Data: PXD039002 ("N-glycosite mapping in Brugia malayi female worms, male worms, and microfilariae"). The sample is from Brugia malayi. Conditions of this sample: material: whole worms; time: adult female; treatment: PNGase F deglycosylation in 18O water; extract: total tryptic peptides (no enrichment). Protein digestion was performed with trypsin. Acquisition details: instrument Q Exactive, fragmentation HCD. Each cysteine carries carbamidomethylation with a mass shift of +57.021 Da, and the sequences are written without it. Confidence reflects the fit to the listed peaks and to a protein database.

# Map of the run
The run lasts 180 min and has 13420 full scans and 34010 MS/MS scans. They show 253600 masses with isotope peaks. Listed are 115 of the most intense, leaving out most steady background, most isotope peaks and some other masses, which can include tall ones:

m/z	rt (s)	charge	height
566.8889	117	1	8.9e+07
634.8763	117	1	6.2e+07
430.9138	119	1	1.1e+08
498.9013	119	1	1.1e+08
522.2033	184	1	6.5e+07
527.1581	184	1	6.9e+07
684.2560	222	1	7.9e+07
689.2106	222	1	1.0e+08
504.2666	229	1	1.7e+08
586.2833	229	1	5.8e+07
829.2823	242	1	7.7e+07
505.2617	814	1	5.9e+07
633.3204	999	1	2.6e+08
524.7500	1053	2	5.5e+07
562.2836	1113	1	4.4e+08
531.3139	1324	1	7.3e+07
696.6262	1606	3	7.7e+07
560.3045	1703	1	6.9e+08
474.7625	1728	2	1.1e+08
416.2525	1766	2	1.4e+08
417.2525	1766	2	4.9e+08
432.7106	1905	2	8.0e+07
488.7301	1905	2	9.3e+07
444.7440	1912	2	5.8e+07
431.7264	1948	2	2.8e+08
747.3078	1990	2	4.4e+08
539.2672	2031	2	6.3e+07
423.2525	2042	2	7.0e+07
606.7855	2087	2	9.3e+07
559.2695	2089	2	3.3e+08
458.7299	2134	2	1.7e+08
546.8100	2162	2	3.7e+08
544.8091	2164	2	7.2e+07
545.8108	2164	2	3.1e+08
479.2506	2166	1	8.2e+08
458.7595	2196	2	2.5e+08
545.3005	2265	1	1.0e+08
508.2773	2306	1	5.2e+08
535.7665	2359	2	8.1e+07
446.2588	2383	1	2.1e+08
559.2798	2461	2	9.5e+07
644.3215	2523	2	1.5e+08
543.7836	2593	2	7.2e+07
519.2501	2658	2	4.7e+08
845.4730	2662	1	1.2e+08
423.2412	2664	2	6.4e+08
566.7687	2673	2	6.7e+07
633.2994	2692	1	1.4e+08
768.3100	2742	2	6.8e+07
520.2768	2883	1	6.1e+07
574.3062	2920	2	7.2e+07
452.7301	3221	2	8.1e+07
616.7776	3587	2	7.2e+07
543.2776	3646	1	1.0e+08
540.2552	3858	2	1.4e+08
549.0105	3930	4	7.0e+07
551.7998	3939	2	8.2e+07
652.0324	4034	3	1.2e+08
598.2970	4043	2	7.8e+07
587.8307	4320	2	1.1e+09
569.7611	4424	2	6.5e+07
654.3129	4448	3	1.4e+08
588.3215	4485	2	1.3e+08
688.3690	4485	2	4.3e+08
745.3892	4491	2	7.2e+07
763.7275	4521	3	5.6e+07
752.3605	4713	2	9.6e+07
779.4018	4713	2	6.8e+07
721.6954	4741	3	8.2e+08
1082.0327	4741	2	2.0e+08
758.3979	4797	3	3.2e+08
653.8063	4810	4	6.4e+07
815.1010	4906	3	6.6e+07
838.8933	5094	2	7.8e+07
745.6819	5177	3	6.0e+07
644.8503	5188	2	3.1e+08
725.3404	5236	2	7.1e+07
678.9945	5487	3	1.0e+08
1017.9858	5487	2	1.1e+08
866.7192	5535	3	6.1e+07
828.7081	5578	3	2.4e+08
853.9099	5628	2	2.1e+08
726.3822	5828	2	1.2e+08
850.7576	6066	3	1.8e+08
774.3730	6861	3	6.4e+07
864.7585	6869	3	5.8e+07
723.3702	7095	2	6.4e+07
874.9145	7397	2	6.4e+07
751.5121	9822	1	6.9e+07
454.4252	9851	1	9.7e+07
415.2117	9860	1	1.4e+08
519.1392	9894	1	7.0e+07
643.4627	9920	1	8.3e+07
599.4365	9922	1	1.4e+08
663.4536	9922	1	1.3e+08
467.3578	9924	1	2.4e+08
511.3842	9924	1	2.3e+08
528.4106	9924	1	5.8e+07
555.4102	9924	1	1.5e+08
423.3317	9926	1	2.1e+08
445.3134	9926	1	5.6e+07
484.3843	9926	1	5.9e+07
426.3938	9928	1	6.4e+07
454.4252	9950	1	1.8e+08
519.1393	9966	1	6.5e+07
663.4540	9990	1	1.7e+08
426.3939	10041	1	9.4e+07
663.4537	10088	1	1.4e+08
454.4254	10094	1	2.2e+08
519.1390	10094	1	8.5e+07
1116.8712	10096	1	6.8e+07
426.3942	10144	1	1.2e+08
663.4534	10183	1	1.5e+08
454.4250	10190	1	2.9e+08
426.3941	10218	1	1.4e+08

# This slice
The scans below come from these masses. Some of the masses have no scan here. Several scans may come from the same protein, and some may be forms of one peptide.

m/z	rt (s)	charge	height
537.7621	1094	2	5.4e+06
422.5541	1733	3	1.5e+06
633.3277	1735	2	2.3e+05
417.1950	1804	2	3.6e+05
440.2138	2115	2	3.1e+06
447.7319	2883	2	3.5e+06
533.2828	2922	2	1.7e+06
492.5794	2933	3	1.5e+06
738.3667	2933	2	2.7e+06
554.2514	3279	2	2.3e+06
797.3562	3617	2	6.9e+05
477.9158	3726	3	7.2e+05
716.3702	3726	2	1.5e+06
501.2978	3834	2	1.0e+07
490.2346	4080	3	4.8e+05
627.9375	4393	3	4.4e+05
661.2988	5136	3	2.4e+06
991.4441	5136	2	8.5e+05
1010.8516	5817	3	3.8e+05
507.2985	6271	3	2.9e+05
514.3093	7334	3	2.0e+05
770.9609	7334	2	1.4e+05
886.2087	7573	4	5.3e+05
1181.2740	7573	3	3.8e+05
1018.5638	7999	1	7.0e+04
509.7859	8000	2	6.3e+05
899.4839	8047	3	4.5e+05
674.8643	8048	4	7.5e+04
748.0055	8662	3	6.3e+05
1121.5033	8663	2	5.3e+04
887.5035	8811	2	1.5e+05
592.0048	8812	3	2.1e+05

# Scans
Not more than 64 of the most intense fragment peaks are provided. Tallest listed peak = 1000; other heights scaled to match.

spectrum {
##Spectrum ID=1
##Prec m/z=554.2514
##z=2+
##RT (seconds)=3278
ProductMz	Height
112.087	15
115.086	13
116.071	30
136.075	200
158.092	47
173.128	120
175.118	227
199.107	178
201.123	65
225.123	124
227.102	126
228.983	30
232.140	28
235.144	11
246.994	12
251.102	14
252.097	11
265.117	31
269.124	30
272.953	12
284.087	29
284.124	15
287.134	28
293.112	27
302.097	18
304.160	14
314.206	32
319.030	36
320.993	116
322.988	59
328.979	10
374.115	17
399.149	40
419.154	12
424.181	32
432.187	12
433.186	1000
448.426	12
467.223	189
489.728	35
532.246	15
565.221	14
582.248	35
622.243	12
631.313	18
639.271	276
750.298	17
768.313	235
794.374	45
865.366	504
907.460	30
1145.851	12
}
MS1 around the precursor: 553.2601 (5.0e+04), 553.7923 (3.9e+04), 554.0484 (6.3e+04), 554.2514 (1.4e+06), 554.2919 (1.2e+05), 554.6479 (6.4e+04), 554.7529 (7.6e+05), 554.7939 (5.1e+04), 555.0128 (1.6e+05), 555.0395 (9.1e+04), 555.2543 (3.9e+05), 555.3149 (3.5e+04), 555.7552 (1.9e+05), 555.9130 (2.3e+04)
Peptide call: (+42.01)-SIPEGDYER
Posterior probability: 99%
Ions assigned: immonium R-NH3 at 112.087; immonium Y at 136.075; y1-NH3 at 158.092; y1 at 175.118; PE-CO internal at 199.107; b2-H2O at 225.123; PE internal at 227.102; YE-CO internal at 265.117; EGD-H2O internal at 284.087; PEG internal at 284.124; y2-NH3 at 287.134; YE internal at 293.112; EGD internal at 302.097; y2 at 304.160; PEGD internal at 399.149; y7-H2O++ at 424.181; y7++ at 433.186; y3 at 467.223; y8++ at 489.728; y4-NH3 at 565.221; y4 at 582.248; y5-NH3 at 622.243; y5 at 639.271; y6-H2O at 750.298; y6 at 768.313; y7 at 865.366

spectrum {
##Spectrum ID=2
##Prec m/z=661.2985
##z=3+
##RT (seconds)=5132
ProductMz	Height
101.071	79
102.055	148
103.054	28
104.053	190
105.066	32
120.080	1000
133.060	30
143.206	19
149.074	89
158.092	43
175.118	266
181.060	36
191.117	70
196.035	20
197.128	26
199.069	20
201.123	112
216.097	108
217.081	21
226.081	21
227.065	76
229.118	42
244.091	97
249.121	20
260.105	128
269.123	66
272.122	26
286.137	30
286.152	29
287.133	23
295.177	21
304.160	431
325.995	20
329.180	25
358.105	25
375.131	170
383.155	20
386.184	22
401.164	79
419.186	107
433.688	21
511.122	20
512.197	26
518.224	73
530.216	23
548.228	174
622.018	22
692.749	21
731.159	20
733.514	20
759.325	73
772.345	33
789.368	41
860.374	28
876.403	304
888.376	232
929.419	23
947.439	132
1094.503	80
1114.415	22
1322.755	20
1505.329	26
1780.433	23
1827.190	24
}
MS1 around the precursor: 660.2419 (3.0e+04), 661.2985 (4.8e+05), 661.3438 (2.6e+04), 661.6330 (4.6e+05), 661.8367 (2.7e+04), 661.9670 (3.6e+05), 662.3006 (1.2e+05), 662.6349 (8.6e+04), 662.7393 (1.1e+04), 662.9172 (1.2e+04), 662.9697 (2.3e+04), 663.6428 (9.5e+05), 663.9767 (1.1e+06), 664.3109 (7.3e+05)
Peptide call: MQDIGDVEFASQLEDER
Posterior probability: 99%
Ions assigned: immonium Q at 101.071; immonium E at 102.055; immonium M at 104.053; immonium F at 120.080; y1-NH3 at 158.092; y1 at 175.118; DI-CO internal at 201.123; SQ internal at 216.097; DI internal at 229.118; QD internal at 244.091; b2 at 260.105; GDV internal at 272.122; DIG internal at 286.137; y2-H2O at 286.152; y2-NH3 at 287.133; y2 at 304.160; SQL internal at 329.180; b3-NH3 at 358.105; b3 at 375.131; y6-H2O++ at 386.184; DIGD internal at 401.164; y3 at 419.186; y4-H2O at 530.216; y4 at 548.228; b7 at 759.325; y6-NH3 at 772.345; y6 at 789.368; a8 at 860.374; y7 at 876.403; b8 at 888.376; y8-H2O at 929.419; y8 at 947.439; y9 at 1094.503

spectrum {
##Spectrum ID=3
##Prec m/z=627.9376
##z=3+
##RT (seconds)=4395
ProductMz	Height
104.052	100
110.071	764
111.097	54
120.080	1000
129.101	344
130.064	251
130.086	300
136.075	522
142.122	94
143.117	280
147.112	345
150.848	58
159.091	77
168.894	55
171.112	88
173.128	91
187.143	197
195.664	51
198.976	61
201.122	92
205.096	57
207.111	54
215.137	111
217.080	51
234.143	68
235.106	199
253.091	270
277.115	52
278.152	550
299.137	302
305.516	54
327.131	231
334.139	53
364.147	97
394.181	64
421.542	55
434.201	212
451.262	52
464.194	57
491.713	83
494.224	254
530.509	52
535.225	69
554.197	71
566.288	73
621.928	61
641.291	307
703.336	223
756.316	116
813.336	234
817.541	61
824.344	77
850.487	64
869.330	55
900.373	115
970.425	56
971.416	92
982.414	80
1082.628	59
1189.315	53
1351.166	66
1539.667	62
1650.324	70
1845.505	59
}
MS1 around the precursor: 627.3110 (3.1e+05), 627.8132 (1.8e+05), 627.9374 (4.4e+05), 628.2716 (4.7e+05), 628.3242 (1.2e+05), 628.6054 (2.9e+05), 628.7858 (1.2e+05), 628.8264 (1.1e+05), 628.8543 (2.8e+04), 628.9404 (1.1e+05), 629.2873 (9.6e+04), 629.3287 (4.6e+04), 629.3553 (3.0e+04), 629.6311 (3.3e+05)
Peptide call: LTVHDWN(+0.98)DSGDFTDMK
Posterior probability: 95%
Ions assigned: immonium M at 104.052; immonium H at 110.071; immonium F at 120.080; y1-H2O at 129.101; y1-NH3 at 130.086; y1 at 147.112; immonium W at 159.091; TV-CO internal at 173.128; a2 at 187.143; TV internal at 201.122; b2 at 215.137; TD internal at 217.080; HD internal at 253.091; y2 at 278.152; DFT internal at 364.147; b7++ at 434.201; b4 at 451.262; b8++ at 491.713; y4 at 494.224; b9++ at 535.225; HDWN(+0.98) internal at 554.197; b5 at 566.288; precursor-H2O+++ at 621.928; y5 at 641.291; y6 at 756.316; y7 at 813.336; y8 at 900.373; b8 at 982.414

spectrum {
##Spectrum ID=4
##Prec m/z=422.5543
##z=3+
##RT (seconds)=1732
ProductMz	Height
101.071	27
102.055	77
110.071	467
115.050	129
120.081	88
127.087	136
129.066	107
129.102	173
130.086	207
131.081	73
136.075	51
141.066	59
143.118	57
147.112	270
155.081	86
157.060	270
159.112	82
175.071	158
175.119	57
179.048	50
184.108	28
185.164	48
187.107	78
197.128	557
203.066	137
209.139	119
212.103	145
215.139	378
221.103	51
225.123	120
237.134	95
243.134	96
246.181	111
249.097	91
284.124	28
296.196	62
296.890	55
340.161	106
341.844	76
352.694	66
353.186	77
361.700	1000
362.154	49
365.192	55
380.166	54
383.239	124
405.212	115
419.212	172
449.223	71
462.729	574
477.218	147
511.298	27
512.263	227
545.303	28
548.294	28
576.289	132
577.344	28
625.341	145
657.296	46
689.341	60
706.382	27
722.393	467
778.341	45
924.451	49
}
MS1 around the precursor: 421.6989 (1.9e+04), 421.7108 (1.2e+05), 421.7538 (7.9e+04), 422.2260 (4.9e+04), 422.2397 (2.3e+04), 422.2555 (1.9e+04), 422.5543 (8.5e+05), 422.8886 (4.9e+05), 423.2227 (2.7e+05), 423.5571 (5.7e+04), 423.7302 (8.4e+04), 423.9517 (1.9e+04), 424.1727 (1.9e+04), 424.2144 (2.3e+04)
Peptide call: ELVSDPNQHVK
Posterior probability: 99%
Ions assigned: immonium Q at 101.071; a1 at 102.055; immonium H at 110.071; y1-H2O at 129.102; y1-NH3 at 130.086; y1 at 147.112; VS-CO internal at 159.112; SD-CO internal at 175.071; PN-CO internal at 184.108; VS internal at 187.107; SD internal at 203.066; HV-CO internal at 209.139; PN internal at 212.103; a2 at 215.139; b2-H2O at 225.123; HV internal at 237.134; b2 at 243.134; y2 at 246.181; PNQ internal at 340.161; y9+++ at 341.844; y6-NH3++ at 353.186; y6++ at 361.700; QHV internal at 365.192; NQH internal at 380.166; y3 at 383.239; y7++ at 419.212; y8++ at 462.729; PNQH internal at 477.218; y4 at 511.298; y9++ at 512.263; PNQHV internal at 576.289; y5 at 625.341; y6 at 722.393; y8 at 924.451

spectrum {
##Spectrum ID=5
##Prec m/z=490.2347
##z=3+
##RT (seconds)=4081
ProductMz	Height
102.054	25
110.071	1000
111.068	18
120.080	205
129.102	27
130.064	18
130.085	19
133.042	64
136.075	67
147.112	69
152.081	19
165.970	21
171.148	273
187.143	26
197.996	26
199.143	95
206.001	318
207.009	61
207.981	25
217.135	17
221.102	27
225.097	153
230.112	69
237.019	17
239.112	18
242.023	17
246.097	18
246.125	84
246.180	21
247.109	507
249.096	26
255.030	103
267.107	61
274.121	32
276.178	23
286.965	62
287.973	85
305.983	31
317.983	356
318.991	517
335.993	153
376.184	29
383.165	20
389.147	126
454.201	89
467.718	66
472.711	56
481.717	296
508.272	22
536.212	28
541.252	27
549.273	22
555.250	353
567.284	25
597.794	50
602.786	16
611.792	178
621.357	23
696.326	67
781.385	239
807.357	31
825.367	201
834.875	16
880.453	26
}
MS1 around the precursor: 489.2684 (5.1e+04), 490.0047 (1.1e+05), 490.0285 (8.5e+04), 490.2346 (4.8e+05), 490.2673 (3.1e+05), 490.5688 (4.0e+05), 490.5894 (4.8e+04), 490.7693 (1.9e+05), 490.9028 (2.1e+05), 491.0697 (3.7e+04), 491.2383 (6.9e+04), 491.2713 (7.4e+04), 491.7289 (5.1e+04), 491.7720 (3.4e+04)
Peptide call: HSSAALEEHFIPM
Posterior probability: 99%
Ions assigned: immonium E at 102.054; immonium H at 110.071; immonium F at 120.080; b2 at 225.097; SAA internal at 230.112; EH-CO internal at 239.112; y2 at 247.109; EH-H2O internal at 249.096; EH internal at 267.107; b4 at 383.165; b5 at 454.201; b9-H2O++ at 472.711; b9++ at 481.717; b6-H2O at 549.273; b10++ at 555.250; b6 at 567.284; b11-H2O++ at 602.786; b11++ at 611.792; b7 at 696.326; b8-H2O at 807.357; b8 at 825.367

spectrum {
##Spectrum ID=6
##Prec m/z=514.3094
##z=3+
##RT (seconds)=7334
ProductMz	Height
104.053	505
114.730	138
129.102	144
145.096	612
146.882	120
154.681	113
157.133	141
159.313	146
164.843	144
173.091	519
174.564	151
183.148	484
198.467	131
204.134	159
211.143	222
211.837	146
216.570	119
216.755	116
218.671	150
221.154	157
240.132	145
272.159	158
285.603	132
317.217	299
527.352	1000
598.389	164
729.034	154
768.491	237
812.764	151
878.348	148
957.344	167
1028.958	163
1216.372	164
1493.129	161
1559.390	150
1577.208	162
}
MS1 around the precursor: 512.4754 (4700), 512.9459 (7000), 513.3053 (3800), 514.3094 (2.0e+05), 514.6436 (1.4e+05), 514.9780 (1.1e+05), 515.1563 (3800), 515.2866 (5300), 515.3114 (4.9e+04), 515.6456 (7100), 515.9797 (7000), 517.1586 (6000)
Peptide call: TALASVVMGLAPILGK
Posterior probability: 90%
Ions assigned: immonium M at 104.053; y1-H2O at 129.102; a2 at 145.096; b2 at 173.091; PI-CO internal at 183.148; y2 at 204.134; PI internal at 211.143; LAS internal at 272.159; y3 at 317.217; y5 at 527.352; y6 at 598.389; y8 at 768.491

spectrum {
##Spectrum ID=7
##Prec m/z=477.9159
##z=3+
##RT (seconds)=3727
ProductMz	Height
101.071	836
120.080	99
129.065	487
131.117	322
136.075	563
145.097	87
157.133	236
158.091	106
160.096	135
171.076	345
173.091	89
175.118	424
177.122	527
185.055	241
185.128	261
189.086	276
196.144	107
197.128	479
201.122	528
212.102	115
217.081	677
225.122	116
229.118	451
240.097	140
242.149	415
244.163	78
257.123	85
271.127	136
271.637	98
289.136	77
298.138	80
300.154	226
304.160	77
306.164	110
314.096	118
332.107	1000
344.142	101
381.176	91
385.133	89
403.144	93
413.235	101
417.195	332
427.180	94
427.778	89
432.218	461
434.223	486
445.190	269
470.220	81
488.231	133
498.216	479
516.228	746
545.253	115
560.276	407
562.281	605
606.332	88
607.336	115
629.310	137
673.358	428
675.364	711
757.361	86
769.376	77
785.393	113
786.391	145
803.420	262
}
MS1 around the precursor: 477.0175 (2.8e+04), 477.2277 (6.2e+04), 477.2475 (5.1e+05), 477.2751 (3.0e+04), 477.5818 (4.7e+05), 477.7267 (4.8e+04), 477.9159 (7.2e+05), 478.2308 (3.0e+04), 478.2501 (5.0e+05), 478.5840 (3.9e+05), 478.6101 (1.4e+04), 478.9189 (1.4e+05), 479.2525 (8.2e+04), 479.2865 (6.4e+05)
Peptide call: TDDLALQLQQER selected as M+2
Posterior probability: 99%
Ions assigned: immonium Q at 101.071; y1-NH3 at 158.091; y1 at 175.118; a2 at 189.086; b2 at 217.081; y4-H2O++ at 271.637; DLA internal at 300.154; y2 at 304.160; b3-H2O at 314.096; b3 at 332.107; DDL internal at 344.142; DLAL internal at 413.235; a4 at 417.195; b4-H2O at 427.180; y3 at 432.218; b4 at 445.190; a5 at 488.231; b5-H2O at 498.216; b5 at 516.228; y4 at 560.276; b6 at 629.310; y5 at 673.358

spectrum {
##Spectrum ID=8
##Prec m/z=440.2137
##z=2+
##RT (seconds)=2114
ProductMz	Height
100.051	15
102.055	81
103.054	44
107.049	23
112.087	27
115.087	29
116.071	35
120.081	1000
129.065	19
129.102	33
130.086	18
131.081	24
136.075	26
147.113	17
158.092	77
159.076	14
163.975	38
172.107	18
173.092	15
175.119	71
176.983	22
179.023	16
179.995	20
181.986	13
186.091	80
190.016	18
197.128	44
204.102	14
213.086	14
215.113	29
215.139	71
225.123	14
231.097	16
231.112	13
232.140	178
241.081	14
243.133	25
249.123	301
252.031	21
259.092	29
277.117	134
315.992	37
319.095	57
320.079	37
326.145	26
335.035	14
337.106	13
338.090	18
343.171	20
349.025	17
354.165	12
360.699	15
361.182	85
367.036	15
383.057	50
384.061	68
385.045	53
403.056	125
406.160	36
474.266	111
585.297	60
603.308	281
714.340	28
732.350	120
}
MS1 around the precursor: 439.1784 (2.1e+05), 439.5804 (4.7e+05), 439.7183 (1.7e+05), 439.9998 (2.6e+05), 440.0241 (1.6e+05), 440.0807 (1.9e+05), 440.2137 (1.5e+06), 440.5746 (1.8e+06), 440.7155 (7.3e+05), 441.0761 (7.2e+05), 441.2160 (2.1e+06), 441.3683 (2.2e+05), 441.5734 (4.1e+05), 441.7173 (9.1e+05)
Peptide call: FEEIEGR
Posterior probability: 99%
Ions assigned: immonium E at 102.055; immonium R-NH3 at 112.087; immonium F at 120.081; y1-NH3 at 158.092; y1 at 175.119; y2-NH3 at 215.113; EI-CO internal at 215.139; EI-H2O internal at 225.123; EE-CO internal at 231.097; y2 at 232.140; EE-H2O internal at 241.081; EI internal at 243.133; a2 at 249.123; EE internal at 259.092; b2 at 277.117; y3-H2O at 343.171; y3 at 361.182; b3 at 406.160; y4 at 474.266; y5-H2O at 585.297; y5 at 603.308; y6-H2O at 714.340; y6 at 732.350

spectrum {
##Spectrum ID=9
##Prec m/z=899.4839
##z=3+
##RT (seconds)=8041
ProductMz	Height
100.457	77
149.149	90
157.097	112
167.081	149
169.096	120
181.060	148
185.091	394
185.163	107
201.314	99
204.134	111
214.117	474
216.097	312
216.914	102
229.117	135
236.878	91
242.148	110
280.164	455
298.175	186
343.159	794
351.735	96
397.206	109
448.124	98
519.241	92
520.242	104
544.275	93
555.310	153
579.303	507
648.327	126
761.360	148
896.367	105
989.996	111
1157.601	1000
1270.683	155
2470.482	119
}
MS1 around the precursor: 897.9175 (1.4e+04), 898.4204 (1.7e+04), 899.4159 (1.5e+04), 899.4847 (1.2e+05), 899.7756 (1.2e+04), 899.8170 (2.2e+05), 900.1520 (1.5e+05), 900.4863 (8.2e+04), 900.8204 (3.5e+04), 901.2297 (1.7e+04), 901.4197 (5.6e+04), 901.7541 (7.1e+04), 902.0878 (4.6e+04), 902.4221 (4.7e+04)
Peptide call: VNEVIGASQLSQSLLPSIVELAEDGK
Posterior probability: 90%
Ions assigned: PS-CO internal at 157.097; PS-H2O internal at 167.081; PS internal at 185.091; y2 at 204.134; b2 at 214.117; SQ internal at 216.097; EV internal at 229.117; QL internal at 242.148; LPS-H2O internal at 280.164; LPS internal at 298.175; b3 at 343.159; y5 at 519.241; b5 at 555.310; y11++ at 579.303; y7 at 761.360; y11 at 1157.601; y12 at 1270.683

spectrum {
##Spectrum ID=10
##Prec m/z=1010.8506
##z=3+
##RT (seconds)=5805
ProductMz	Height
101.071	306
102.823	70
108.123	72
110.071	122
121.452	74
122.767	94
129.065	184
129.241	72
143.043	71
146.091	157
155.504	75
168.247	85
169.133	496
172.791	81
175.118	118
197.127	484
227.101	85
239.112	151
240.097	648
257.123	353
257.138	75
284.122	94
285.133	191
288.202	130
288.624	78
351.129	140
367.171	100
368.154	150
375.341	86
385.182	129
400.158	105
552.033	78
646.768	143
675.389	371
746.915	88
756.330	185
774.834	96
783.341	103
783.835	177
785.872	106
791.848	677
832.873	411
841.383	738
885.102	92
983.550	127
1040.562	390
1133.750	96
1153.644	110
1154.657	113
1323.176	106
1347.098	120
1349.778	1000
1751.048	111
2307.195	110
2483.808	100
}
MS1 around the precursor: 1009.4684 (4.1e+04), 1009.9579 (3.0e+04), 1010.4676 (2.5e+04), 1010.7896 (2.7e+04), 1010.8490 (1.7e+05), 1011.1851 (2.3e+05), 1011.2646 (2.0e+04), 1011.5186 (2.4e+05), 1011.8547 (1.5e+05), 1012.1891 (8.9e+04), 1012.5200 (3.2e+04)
Peptide call: FHDSQQQQQQQQAVPVIGPELINELR
Posterior probability: 90%
Ions assigned: immonium Q at 101.071; immonium H at 110.071; VP-CO internal at 169.133; y1 at 175.118; VP internal at 197.127; PE internal at 227.101; QQ internal at 257.123; a2 at 257.138; GPE internal at 284.122; b2 at 285.133; y2 at 288.202; QQQ internal at 385.182; b3 at 400.158; y12++ at 675.389; b12++ at 756.330; b13-NH3++ at 783.341; b13++ at 791.848; b14-NH3++ at 832.873; b14++ at 841.383; y8 at 983.550; y9 at 1040.562; y10 at 1153.644; y10 isotope at 1154.657; y12 at 1349.778

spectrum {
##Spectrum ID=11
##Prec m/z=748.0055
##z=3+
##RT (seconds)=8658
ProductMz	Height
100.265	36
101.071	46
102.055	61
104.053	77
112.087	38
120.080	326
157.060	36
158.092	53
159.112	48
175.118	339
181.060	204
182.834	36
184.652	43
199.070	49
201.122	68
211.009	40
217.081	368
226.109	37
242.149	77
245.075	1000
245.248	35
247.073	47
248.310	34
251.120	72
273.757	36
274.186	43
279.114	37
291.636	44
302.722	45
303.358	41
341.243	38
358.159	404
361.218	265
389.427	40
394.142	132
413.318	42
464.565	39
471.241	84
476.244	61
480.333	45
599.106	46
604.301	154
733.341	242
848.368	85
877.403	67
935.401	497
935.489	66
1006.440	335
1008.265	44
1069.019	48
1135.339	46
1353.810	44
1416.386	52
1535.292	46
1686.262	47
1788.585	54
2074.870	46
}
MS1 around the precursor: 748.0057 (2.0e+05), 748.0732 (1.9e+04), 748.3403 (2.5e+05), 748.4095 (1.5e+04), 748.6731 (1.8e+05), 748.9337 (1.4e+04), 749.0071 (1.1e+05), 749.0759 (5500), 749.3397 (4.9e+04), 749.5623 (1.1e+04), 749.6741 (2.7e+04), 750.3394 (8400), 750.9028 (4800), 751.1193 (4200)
Peptide call: DELLQMFMDLASDEQDSVR
Posterior probability: 99%
Ions assigned: immonium Q at 101.071; immonium E at 102.055; immonium M at 104.053; immonium R-NH3 at 112.087; immonium F at 120.080; y1-NH3 at 158.092; y1 at 175.118; a2 at 217.081; LQ internal at 242.149; b2 at 245.075; MD internal at 247.073; MF-CO internal at 251.120; y2 at 274.186; MF internal at 279.114; b3 at 358.159; y3 at 361.218; FMD internal at 394.142; b4 at 471.241; y4 at 476.244; y5 at 604.301; y6 at 733.341; y7 at 848.368; b7 at 877.403; y8 at 935.401; y9 at 1006.440

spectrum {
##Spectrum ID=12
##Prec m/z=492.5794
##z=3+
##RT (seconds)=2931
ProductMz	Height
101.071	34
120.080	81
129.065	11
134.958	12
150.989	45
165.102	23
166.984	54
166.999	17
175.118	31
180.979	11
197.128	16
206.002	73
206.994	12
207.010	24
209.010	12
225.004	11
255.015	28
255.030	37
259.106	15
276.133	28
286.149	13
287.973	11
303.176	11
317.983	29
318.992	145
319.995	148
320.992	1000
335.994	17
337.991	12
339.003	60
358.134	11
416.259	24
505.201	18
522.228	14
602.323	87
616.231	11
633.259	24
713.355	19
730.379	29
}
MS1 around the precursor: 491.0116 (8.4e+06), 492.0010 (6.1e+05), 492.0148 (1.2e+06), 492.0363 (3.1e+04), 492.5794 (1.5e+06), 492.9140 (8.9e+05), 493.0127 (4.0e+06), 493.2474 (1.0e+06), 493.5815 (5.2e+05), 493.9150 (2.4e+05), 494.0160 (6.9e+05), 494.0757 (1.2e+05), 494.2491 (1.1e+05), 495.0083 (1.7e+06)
Peptide call: FQNDQLQGEIQR
Posterior probability: 99%
Ions assigned: immonium Q at 101.071; immonium F at 120.080; y1 at 175.118; b2-NH3 at 259.106; b2 at 276.133; y2-NH3 at 286.149; y2 at 303.176; y3 at 416.259; b4 at 505.201; y5 at 602.323; b5-NH3 at 616.231; b5 at 633.259; y6-NH3 at 713.355; y6 at 730.379

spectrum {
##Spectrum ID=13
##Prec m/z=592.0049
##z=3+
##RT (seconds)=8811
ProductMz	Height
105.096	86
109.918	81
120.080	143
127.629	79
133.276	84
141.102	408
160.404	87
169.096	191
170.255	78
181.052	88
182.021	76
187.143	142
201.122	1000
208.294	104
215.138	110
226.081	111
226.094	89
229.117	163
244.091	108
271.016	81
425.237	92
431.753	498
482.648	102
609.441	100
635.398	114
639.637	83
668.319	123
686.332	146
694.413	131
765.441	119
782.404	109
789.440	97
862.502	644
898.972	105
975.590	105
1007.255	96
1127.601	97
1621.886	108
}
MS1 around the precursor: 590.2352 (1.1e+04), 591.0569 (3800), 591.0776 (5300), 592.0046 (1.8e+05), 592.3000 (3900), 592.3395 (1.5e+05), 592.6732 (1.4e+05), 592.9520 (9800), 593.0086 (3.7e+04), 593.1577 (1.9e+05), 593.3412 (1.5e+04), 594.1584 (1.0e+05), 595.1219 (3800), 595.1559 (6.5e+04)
Peptide call: DITINELLPAFSSLLK
Posterior probability: 90%
Ions assigned: immonium F at 120.080; PA-CO internal at 141.102; PA internal at 169.096; y3++ at 187.143; a2 at 201.122; IT internal at 215.138; NE-H2O internal at 226.081; b2 at 229.117; NE internal at 244.091; b4-H2O at 425.237; y8++ at 431.753; b6-H2O at 668.319; b6 at 686.332; y6 at 694.413; y7 at 765.441; y8 at 862.502; y9 at 975.590

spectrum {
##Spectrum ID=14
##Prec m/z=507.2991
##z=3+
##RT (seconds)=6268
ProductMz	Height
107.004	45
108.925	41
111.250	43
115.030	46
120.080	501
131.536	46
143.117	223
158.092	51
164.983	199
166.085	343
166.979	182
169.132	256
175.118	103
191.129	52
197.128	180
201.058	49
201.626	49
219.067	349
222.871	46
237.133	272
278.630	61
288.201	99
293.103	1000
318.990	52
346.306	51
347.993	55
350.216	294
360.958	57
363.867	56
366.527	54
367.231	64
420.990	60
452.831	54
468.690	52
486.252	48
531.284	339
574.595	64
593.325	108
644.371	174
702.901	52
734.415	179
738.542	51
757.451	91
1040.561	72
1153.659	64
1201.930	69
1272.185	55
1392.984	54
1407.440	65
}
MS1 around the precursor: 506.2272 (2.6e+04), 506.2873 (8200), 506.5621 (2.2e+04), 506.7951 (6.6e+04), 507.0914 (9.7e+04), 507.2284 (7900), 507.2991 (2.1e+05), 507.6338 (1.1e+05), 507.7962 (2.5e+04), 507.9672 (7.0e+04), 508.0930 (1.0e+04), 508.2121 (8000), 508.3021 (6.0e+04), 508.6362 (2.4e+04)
Compared with scan 10, this peptide measures about 1510.65 Da lighter. Recurring here: that scan's y1, y2, y9 and y10.
Peptide call: AVPVIGPELINELR
Posterior probability: 99%
Ions assigned: a2 at 143.117; y1-NH3 at 158.092; y1 at 175.118; y2 at 288.201; b4 at 367.231; y4 at 531.284; y5 at 644.371; y6 at 757.451; y9 at 1040.561; y10 at 1153.659

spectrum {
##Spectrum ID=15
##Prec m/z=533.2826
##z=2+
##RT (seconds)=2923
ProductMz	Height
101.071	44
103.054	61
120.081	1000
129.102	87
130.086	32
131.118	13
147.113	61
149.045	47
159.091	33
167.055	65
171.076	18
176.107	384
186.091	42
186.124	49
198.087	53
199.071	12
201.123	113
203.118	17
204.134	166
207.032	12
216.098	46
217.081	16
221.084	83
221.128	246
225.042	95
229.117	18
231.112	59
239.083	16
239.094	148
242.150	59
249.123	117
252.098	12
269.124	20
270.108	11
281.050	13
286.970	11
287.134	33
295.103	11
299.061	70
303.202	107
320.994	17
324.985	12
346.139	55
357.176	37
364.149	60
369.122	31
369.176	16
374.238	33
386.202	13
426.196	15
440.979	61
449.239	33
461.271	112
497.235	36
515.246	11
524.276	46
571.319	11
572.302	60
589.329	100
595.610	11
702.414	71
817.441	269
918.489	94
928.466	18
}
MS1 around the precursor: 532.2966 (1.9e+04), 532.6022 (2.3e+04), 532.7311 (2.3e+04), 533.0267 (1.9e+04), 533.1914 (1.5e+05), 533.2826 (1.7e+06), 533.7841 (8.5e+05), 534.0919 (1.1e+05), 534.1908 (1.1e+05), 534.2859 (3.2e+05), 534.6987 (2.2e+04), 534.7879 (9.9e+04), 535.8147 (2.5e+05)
Peptide call: FTDIQSAVGK
Posterior probability: 99%
Ions assigned: immonium Q at 101.071; immonium F at 120.081; y1-H2O at 129.102; y1-NH3 at 130.086; y1 at 147.113; y2-H2O at 186.124; QS-H2O internal at 198.087; TD-H2O internal at 199.071; DI-CO internal at 201.123; y2 at 204.134; QS internal at 216.098; TD internal at 217.081; a2 at 221.128; DI internal at 229.117; b2-H2O at 231.112; IQ internal at 242.150; b2 at 249.123; QSA-H2O internal at 269.124; QSA internal at 287.134; y3 at 303.202; b3-H2O at 346.139; DIQ internal at 357.176; b3 at 364.149; y4 at 374.238; QSAV internal at 386.202; y5 at 461.271; precursor-H2O++ at 524.276; y6-H2O at 571.319; y6-NH3 at 572.302; y6 at 589.329; y7 at 702.414; y8 at 817.441; y9 at 918.489

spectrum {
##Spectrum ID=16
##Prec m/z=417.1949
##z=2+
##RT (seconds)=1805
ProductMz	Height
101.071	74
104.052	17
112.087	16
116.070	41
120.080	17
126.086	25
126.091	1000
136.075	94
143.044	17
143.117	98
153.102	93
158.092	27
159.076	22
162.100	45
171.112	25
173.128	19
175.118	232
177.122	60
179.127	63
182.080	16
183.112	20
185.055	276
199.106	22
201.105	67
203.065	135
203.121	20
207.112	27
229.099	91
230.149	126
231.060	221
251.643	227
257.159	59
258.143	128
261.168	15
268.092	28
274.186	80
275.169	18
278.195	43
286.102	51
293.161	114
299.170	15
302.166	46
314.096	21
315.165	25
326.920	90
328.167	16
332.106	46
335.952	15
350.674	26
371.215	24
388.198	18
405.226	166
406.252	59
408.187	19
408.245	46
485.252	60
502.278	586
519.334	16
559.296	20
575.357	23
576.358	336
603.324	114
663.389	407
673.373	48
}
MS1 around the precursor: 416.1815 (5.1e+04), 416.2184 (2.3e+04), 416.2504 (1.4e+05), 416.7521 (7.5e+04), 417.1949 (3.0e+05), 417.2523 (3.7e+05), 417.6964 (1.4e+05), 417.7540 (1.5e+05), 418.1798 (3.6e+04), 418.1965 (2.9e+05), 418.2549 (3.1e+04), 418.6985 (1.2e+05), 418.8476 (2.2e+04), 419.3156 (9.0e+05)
Peptide call: DDTPMVR
Posterior probability: 99%
Ions assigned: immonium M at 104.052; immonium R-NH3 at 112.087; y1-NH3 at 158.092; y1 at 175.118; a2 at 203.065; b2 at 231.060; y4++ at 251.643; y2-NH3 at 257.159; y2 at 274.186; y5-H2O++ at 293.161; y5++ at 302.166; b3-H2O at 314.096; PMV internal at 328.167; b3 at 332.106; y6-H2O++ at 350.674; y3-NH3 at 388.198; y3 at 405.226; precursor-H2O++ at 408.187; y4-NH3 at 485.252; y4 at 502.278; y5 at 603.324

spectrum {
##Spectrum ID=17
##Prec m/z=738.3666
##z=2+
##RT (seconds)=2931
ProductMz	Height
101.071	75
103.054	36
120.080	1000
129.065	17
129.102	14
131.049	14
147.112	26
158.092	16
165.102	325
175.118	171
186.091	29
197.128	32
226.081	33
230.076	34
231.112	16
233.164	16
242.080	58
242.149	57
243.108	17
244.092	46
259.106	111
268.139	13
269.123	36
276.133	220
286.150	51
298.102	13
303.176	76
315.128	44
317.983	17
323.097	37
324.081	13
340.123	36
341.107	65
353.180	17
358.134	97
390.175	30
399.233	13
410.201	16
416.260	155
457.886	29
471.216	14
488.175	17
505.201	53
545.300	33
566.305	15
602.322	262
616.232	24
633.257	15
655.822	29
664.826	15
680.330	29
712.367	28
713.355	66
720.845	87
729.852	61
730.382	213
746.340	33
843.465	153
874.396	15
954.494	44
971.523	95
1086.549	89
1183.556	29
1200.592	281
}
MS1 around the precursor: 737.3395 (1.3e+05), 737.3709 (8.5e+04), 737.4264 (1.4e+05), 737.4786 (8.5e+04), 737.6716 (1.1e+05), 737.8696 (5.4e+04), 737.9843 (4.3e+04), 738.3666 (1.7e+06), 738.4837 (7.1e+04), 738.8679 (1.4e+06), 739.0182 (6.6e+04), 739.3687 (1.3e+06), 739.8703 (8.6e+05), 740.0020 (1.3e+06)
Same neutral mass as scan 12, in a different charge state and at about the same time. Recurring here: scan 12's b2, b4, b5, y1, y2, y3, y5 and y6.
Peptide call: FQNDQLQGEIQR
Posterior probability: 99%
Ions assigned: immonium Q at 101.071; immonium F at 120.080; y1-NH3 at 158.092; y1 at 175.118; ND internal at 230.076; QL internal at 242.149; QN internal at 243.108; DQ internal at 244.092; b2-NH3 at 259.106; b2 at 276.133; y2-NH3 at 286.150; y2 at 303.176; QGE internal at 315.128; QND internal at 358.134; b3 at 390.175; y3-NH3 at 399.233; y3 at 416.260; NDQL internal at 471.216; b4-NH3 at 488.175; b4 at 505.201; y4 at 545.300; y5 at 602.322; b5-NH3 at 616.232; b5 at 633.257; y11-H2O++ at 655.822; y11++ at 664.826; y6-H2O at 712.367; y6-NH3 at 713.355; precursor-NH3++ at 729.852; y6 at 730.382; b6 at 746.340; y7 at 843.465; b7 at 874.396; y8-NH3 at 954.494; y8 at 971.523; y9 at 1086.549; y10-NH3 at 1183.556; y10 at 1200.592

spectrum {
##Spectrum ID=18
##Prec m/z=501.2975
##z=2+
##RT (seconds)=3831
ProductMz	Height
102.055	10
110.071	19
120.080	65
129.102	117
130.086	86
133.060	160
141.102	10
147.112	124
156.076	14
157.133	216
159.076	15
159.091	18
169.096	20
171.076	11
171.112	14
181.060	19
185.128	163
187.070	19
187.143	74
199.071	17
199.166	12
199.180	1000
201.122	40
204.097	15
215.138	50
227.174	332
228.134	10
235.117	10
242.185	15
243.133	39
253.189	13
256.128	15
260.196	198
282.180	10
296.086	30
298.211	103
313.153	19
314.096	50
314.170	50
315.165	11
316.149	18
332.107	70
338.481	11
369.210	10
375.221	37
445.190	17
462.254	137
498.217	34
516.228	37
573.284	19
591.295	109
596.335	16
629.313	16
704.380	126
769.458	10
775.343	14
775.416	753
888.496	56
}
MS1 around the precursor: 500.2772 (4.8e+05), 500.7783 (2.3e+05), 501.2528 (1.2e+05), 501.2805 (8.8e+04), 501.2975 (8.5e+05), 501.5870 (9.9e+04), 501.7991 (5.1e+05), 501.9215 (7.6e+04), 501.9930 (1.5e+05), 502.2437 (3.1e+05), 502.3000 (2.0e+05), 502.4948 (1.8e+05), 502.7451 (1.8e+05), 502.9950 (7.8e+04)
Peptide call: LIALESDLK
Posterior probability: 99%
Ions assigned: immonium E at 102.055; y1-H2O at 129.102; y1-NH3 at 130.086; y1 at 147.112; IA-CO internal at 157.133; IA internal at 185.128; a2 at 199.180; LE-CO internal at 215.138; b2 at 227.174; y2-H2O at 242.185; LE internal at 243.133; y2 at 260.196; b3 at 298.211; ESD-H2O internal at 314.096; ALE internal at 314.170; SDL internal at 316.149; ESD internal at 332.107; y3 at 375.221; LESD internal at 445.190; y4 at 462.254; y5-H2O at 573.284; y5 at 591.295; y6 at 704.380; y7 at 775.416; y8 at 888.496

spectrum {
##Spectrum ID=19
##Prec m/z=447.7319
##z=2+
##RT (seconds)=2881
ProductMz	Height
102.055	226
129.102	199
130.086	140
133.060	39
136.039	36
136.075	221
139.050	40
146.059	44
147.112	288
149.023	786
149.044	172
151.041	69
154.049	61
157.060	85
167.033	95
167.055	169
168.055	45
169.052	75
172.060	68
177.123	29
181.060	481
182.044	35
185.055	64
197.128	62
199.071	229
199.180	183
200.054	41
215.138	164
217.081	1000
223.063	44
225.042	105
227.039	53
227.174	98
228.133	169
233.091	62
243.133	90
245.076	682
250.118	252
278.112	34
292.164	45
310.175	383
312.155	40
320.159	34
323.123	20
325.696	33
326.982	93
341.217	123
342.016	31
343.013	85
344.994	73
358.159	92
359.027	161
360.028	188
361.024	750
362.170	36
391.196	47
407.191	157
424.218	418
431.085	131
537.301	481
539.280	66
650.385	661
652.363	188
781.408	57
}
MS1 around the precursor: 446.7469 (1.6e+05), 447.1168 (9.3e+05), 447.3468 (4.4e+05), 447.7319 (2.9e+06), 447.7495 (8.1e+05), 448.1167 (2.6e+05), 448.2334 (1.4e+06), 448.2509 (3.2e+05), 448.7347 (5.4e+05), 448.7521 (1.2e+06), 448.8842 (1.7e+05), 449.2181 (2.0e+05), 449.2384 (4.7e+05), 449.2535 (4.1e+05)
Peptide call: DELINYK
Posterior probability: 99%
Ions assigned: immonium E at 102.055; y1-H2O at 129.102; y1-NH3 at 130.086; immonium Y at 136.075; y1 at 147.112; LI-CO internal at 199.180; EL-CO internal at 215.138; a2 at 217.081; LI internal at 227.174; IN internal at 228.133; EL internal at 243.133; b2 at 245.076; NY-CO internal at 250.118; NY internal at 278.112; y2-H2O at 292.164; y2 at 310.175; y5++ at 325.696; LIN internal at 341.217; b3 at 358.159; INY internal at 391.196; y3-NH3 at 407.191; y3 at 424.218; y4 at 537.301; y5 at 650.385

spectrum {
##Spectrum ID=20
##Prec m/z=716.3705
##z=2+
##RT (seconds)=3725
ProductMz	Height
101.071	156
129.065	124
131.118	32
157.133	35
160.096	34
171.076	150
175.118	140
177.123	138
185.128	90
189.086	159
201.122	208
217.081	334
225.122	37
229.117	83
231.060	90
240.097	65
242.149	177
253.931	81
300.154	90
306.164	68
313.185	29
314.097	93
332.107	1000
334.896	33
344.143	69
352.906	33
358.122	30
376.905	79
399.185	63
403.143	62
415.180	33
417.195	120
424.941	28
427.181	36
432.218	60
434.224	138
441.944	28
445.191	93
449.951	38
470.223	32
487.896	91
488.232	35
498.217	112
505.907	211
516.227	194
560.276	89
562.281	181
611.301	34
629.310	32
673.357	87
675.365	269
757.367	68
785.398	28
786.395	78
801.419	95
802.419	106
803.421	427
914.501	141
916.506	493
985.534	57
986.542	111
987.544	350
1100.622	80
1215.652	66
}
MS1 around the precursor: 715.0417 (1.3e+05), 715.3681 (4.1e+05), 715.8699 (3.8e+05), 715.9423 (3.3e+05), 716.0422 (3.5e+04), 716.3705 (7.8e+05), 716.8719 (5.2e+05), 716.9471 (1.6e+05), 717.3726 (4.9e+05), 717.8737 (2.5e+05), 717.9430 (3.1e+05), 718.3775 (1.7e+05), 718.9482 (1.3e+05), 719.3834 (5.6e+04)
Peptide call: TDDLALQLQQER selected as M+2
Posterior probability: 99%
Ions assigned: immonium Q at 101.071; y1 at 175.118; a2 at 189.086; b2 at 217.081; DLA internal at 300.154; ALQ internal at 313.185; b3-H2O at 314.097; b3 at 332.107; DDL internal at 344.143; DDLA internal at 415.180; a4 at 417.195; b4-H2O at 427.181; y3 at 432.218; b4 at 445.191; a5 at 488.232; b5-H2O at 498.217; b5 at 516.227; y4 at 560.276; b6-H2O at 611.301; b6 at 629.310; y5 at 673.357; b7 at 757.367; y6 at 801.419; y6 isotope at 802.419; y6 2nd isotope at 803.421; y7 at 914.501; y8 at 985.534; y8 isotope at 986.542; y8 2nd isotope at 987.544

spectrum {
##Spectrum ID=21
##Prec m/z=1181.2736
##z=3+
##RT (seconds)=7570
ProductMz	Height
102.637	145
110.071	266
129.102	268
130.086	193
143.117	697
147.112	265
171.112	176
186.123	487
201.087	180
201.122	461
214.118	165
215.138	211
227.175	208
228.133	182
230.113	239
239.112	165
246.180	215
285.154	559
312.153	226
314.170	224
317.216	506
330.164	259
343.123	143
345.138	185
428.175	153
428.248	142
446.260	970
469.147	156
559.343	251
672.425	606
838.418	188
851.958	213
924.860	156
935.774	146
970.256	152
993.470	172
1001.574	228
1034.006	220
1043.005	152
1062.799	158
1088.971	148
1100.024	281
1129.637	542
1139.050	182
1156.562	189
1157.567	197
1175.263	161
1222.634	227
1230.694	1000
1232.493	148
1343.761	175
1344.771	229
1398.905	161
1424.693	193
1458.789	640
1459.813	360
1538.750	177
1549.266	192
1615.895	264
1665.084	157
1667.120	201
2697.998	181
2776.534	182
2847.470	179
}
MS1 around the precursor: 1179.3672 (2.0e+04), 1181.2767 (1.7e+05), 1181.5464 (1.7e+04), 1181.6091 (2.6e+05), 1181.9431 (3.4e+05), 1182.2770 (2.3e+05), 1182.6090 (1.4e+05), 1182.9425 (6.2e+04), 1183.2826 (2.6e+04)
Peptide call: GLNVESGTHTLLSDLSSESGVDITQDTILIEAVK
Posterior probability: 90%
Ions assigned: immonium H at 110.071; y1-H2O at 129.102; y1-NH3 at 130.086; a2 at 143.117; y1 at 147.112; b2 at 171.112; NV-CO internal at 186.123; EA internal at 201.087; LS internal at 201.122; NV internal at 214.118; TL internal at 215.138; LL internal at 227.175; LN internal at 228.133; TQ internal at 230.113; TH internal at 239.112; y2 at 246.180; b3 at 285.154; DIT-H2O internal at 312.153; IEA internal at 314.170; y3 at 317.216; DIT internal at 330.164; TQD internal at 345.138; y4-H2O at 428.248; y4 at 446.260; y5 at 559.343; y6 at 672.425; y9 at 1001.574; b22++ at 1100.024; y10 at 1129.637; b23++ at 1156.562; precursor-H2O+++ at 1175.263; b12 at 1222.634; y11 at 1230.694; y12 at 1343.761; y12 isotope at 1344.771; b14 at 1424.693; y13 at 1458.789

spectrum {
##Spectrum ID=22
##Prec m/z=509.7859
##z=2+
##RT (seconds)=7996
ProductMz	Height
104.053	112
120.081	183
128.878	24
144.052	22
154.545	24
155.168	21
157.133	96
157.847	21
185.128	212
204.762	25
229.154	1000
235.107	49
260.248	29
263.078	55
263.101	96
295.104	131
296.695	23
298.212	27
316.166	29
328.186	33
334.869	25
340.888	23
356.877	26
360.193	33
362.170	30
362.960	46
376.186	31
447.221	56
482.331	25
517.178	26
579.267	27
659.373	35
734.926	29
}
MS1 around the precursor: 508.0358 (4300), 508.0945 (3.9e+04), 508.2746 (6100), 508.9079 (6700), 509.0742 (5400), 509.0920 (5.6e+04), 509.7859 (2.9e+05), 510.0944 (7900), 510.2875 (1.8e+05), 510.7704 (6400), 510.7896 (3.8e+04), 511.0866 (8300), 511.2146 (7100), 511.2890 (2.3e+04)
Peptide call: LAIVDFMPL
Posterior probability: 95%
Ions assigned: immonium M at 104.053; immonium F at 120.081; a2 at 157.133; b2 at 185.128; y2 at 229.154; DF-CO internal at 235.107; DF internal at 263.101; b3 at 298.212; IVD internal at 328.186; y3 at 360.193; VDF internal at 362.170; b6 at 659.373

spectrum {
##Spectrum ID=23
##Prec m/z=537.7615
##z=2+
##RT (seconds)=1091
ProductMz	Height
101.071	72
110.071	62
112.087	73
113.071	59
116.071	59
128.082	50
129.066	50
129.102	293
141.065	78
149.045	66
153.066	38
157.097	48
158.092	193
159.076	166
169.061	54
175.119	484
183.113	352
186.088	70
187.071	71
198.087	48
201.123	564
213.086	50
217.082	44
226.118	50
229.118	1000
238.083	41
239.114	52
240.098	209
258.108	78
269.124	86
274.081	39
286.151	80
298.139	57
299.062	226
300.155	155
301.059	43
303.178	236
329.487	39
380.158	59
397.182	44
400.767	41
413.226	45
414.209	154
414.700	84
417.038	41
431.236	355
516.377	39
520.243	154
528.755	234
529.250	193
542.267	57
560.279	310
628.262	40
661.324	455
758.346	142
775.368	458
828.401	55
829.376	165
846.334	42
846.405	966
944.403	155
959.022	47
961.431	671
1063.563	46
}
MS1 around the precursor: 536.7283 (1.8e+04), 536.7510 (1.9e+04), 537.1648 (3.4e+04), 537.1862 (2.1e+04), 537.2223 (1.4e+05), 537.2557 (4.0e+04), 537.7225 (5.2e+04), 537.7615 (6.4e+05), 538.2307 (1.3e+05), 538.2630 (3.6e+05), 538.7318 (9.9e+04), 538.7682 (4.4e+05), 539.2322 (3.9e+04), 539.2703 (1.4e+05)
Peptide call: IDANTEQQR
Posterior probability: 99%
Ions assigned: immonium Q at 101.071; immonium R-NH3 at 112.087; y1-NH3 at 158.092; DA-CO internal at 159.076; y1 at 175.119; AN internal at 186.088; DA internal at 187.071; a2 at 201.123; b2 at 229.118; EQ-H2O internal at 240.098; EQ internal at 258.108; y2-NH3 at 286.151; b3 at 300.155; y2 at 303.178; y3-H2O at 413.226; y3-NH3 at 414.209; y7-H2O++ at 414.700; y3 at 431.236; precursor-H2O++ at 528.755; precursor-NH3++ at 529.250; y4-H2O at 542.267; y4 at 560.279; y5 at 661.324; y6-NH3 at 758.346; y6 at 775.368; y7-H2O at 828.401; y7-NH3 at 829.376; y7 at 846.405; y8-NH3 at 944.403; y8 at 961.431

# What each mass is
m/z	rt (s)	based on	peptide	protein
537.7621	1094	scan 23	IDANTEQQR	Bma-lfi-1.1
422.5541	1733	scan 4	ELVSDPNQHVK	bma-paa-1
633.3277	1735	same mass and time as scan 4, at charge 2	ELVSDPNQHVK	bma-paa-1
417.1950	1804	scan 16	DDTPMVR	bma-paa-1
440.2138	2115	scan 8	FEEIEGR	Bma-lfi-1.1
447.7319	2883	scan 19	DELINYK	Bma-lfi-1.1
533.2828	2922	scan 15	FTDIQSAVGK	bma-paa-1
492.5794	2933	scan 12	FQNDQLQGEIQR	Bma-lfi-1.1
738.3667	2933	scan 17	FQNDQLQGEIQR	Bma-lfi-1.1
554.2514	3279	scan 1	(+42.01)-SIPEGDYER	Bma-cyc-2.2
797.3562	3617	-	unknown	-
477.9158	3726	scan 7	TDDLALQLQQER selected as M+2	Bma-lfi-1.1
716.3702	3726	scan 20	TDDLALQLQQER selected as M+2	Bma-lfi-1.1
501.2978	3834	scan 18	LIALESDLK	Bma-lfi-1.1
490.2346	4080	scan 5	HSSAALEEHFIPM	bma-paa-1
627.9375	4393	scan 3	LTVHDWN(+0.98)DSGDFTDMK	Bma-lfi-1.1
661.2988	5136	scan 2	MQDIGDVEFASQLEDER	Bma-lfi-1.1
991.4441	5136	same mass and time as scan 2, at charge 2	MQDIGDVEFASQLEDER	Bma-lfi-1.1
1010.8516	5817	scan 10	FHDSQQQQQQQQAVPVIGPELINELR	Bma-lfi-1.1
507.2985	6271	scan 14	AVPVIGPELINELR	Bma-lfi-1.1
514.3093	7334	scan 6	TALASVVMGLAPILGK	bma-paa-1
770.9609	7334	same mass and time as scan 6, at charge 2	TALASVVMGLAPILGK	bma-paa-1
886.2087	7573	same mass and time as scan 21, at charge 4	GLNVESGTHTLLSDLSSESGVDITQDTILIEAVK	Bma-lfi-1.1
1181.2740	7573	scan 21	GLNVESGTHTLLSDLSSESGVDITQDTILIEAVK	Bma-lfi-1.1
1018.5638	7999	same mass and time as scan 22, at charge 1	LAIVDFMPL	bma-paa-1
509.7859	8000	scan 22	LAIVDFMPL	bma-paa-1
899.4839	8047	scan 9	VNEVIGASQLSQSLLPSIVELAEDGK	bma-paa-1
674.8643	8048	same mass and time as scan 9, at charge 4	VNEVIGASQLSQSLLPSIVELAEDGK	bma-paa-1
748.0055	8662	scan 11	DELLQMFMDLASDEQDSVR	bma-paa-1
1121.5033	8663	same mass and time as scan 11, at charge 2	DELLQMFMDLASDEQDSVR	bma-paa-1
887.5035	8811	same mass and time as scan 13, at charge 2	DITINELLPAFSSLLK	bma-paa-1
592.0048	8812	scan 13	DITINELLPAFSSLLK	bma-paa-1

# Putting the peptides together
- Scans 2, 3, 7, 8, 10, 12, 14, 17, 18, 19, 20, 21 and 23: 11 peptides of Major antigen, putative (Bma-lfi-1.1, A0A4E9FCT2). These scans cover residues 64-70, 73-81, 101-123, 136-152, 155-178, 257-290, 292-317 and 355-363 of its 2029 residues.
- Scans 4, 5, 6, 9, 11, 13, 15, 16 and 22: 9 peptides of Protein phosphatase PP2A regulatory subunit A (bma-paa-1, A0A0J9XLP4). These scans cover residues 123-135, 180-186, 207-225, 271-296, 336-362, 395-420 and 425-433 of its 594 residues.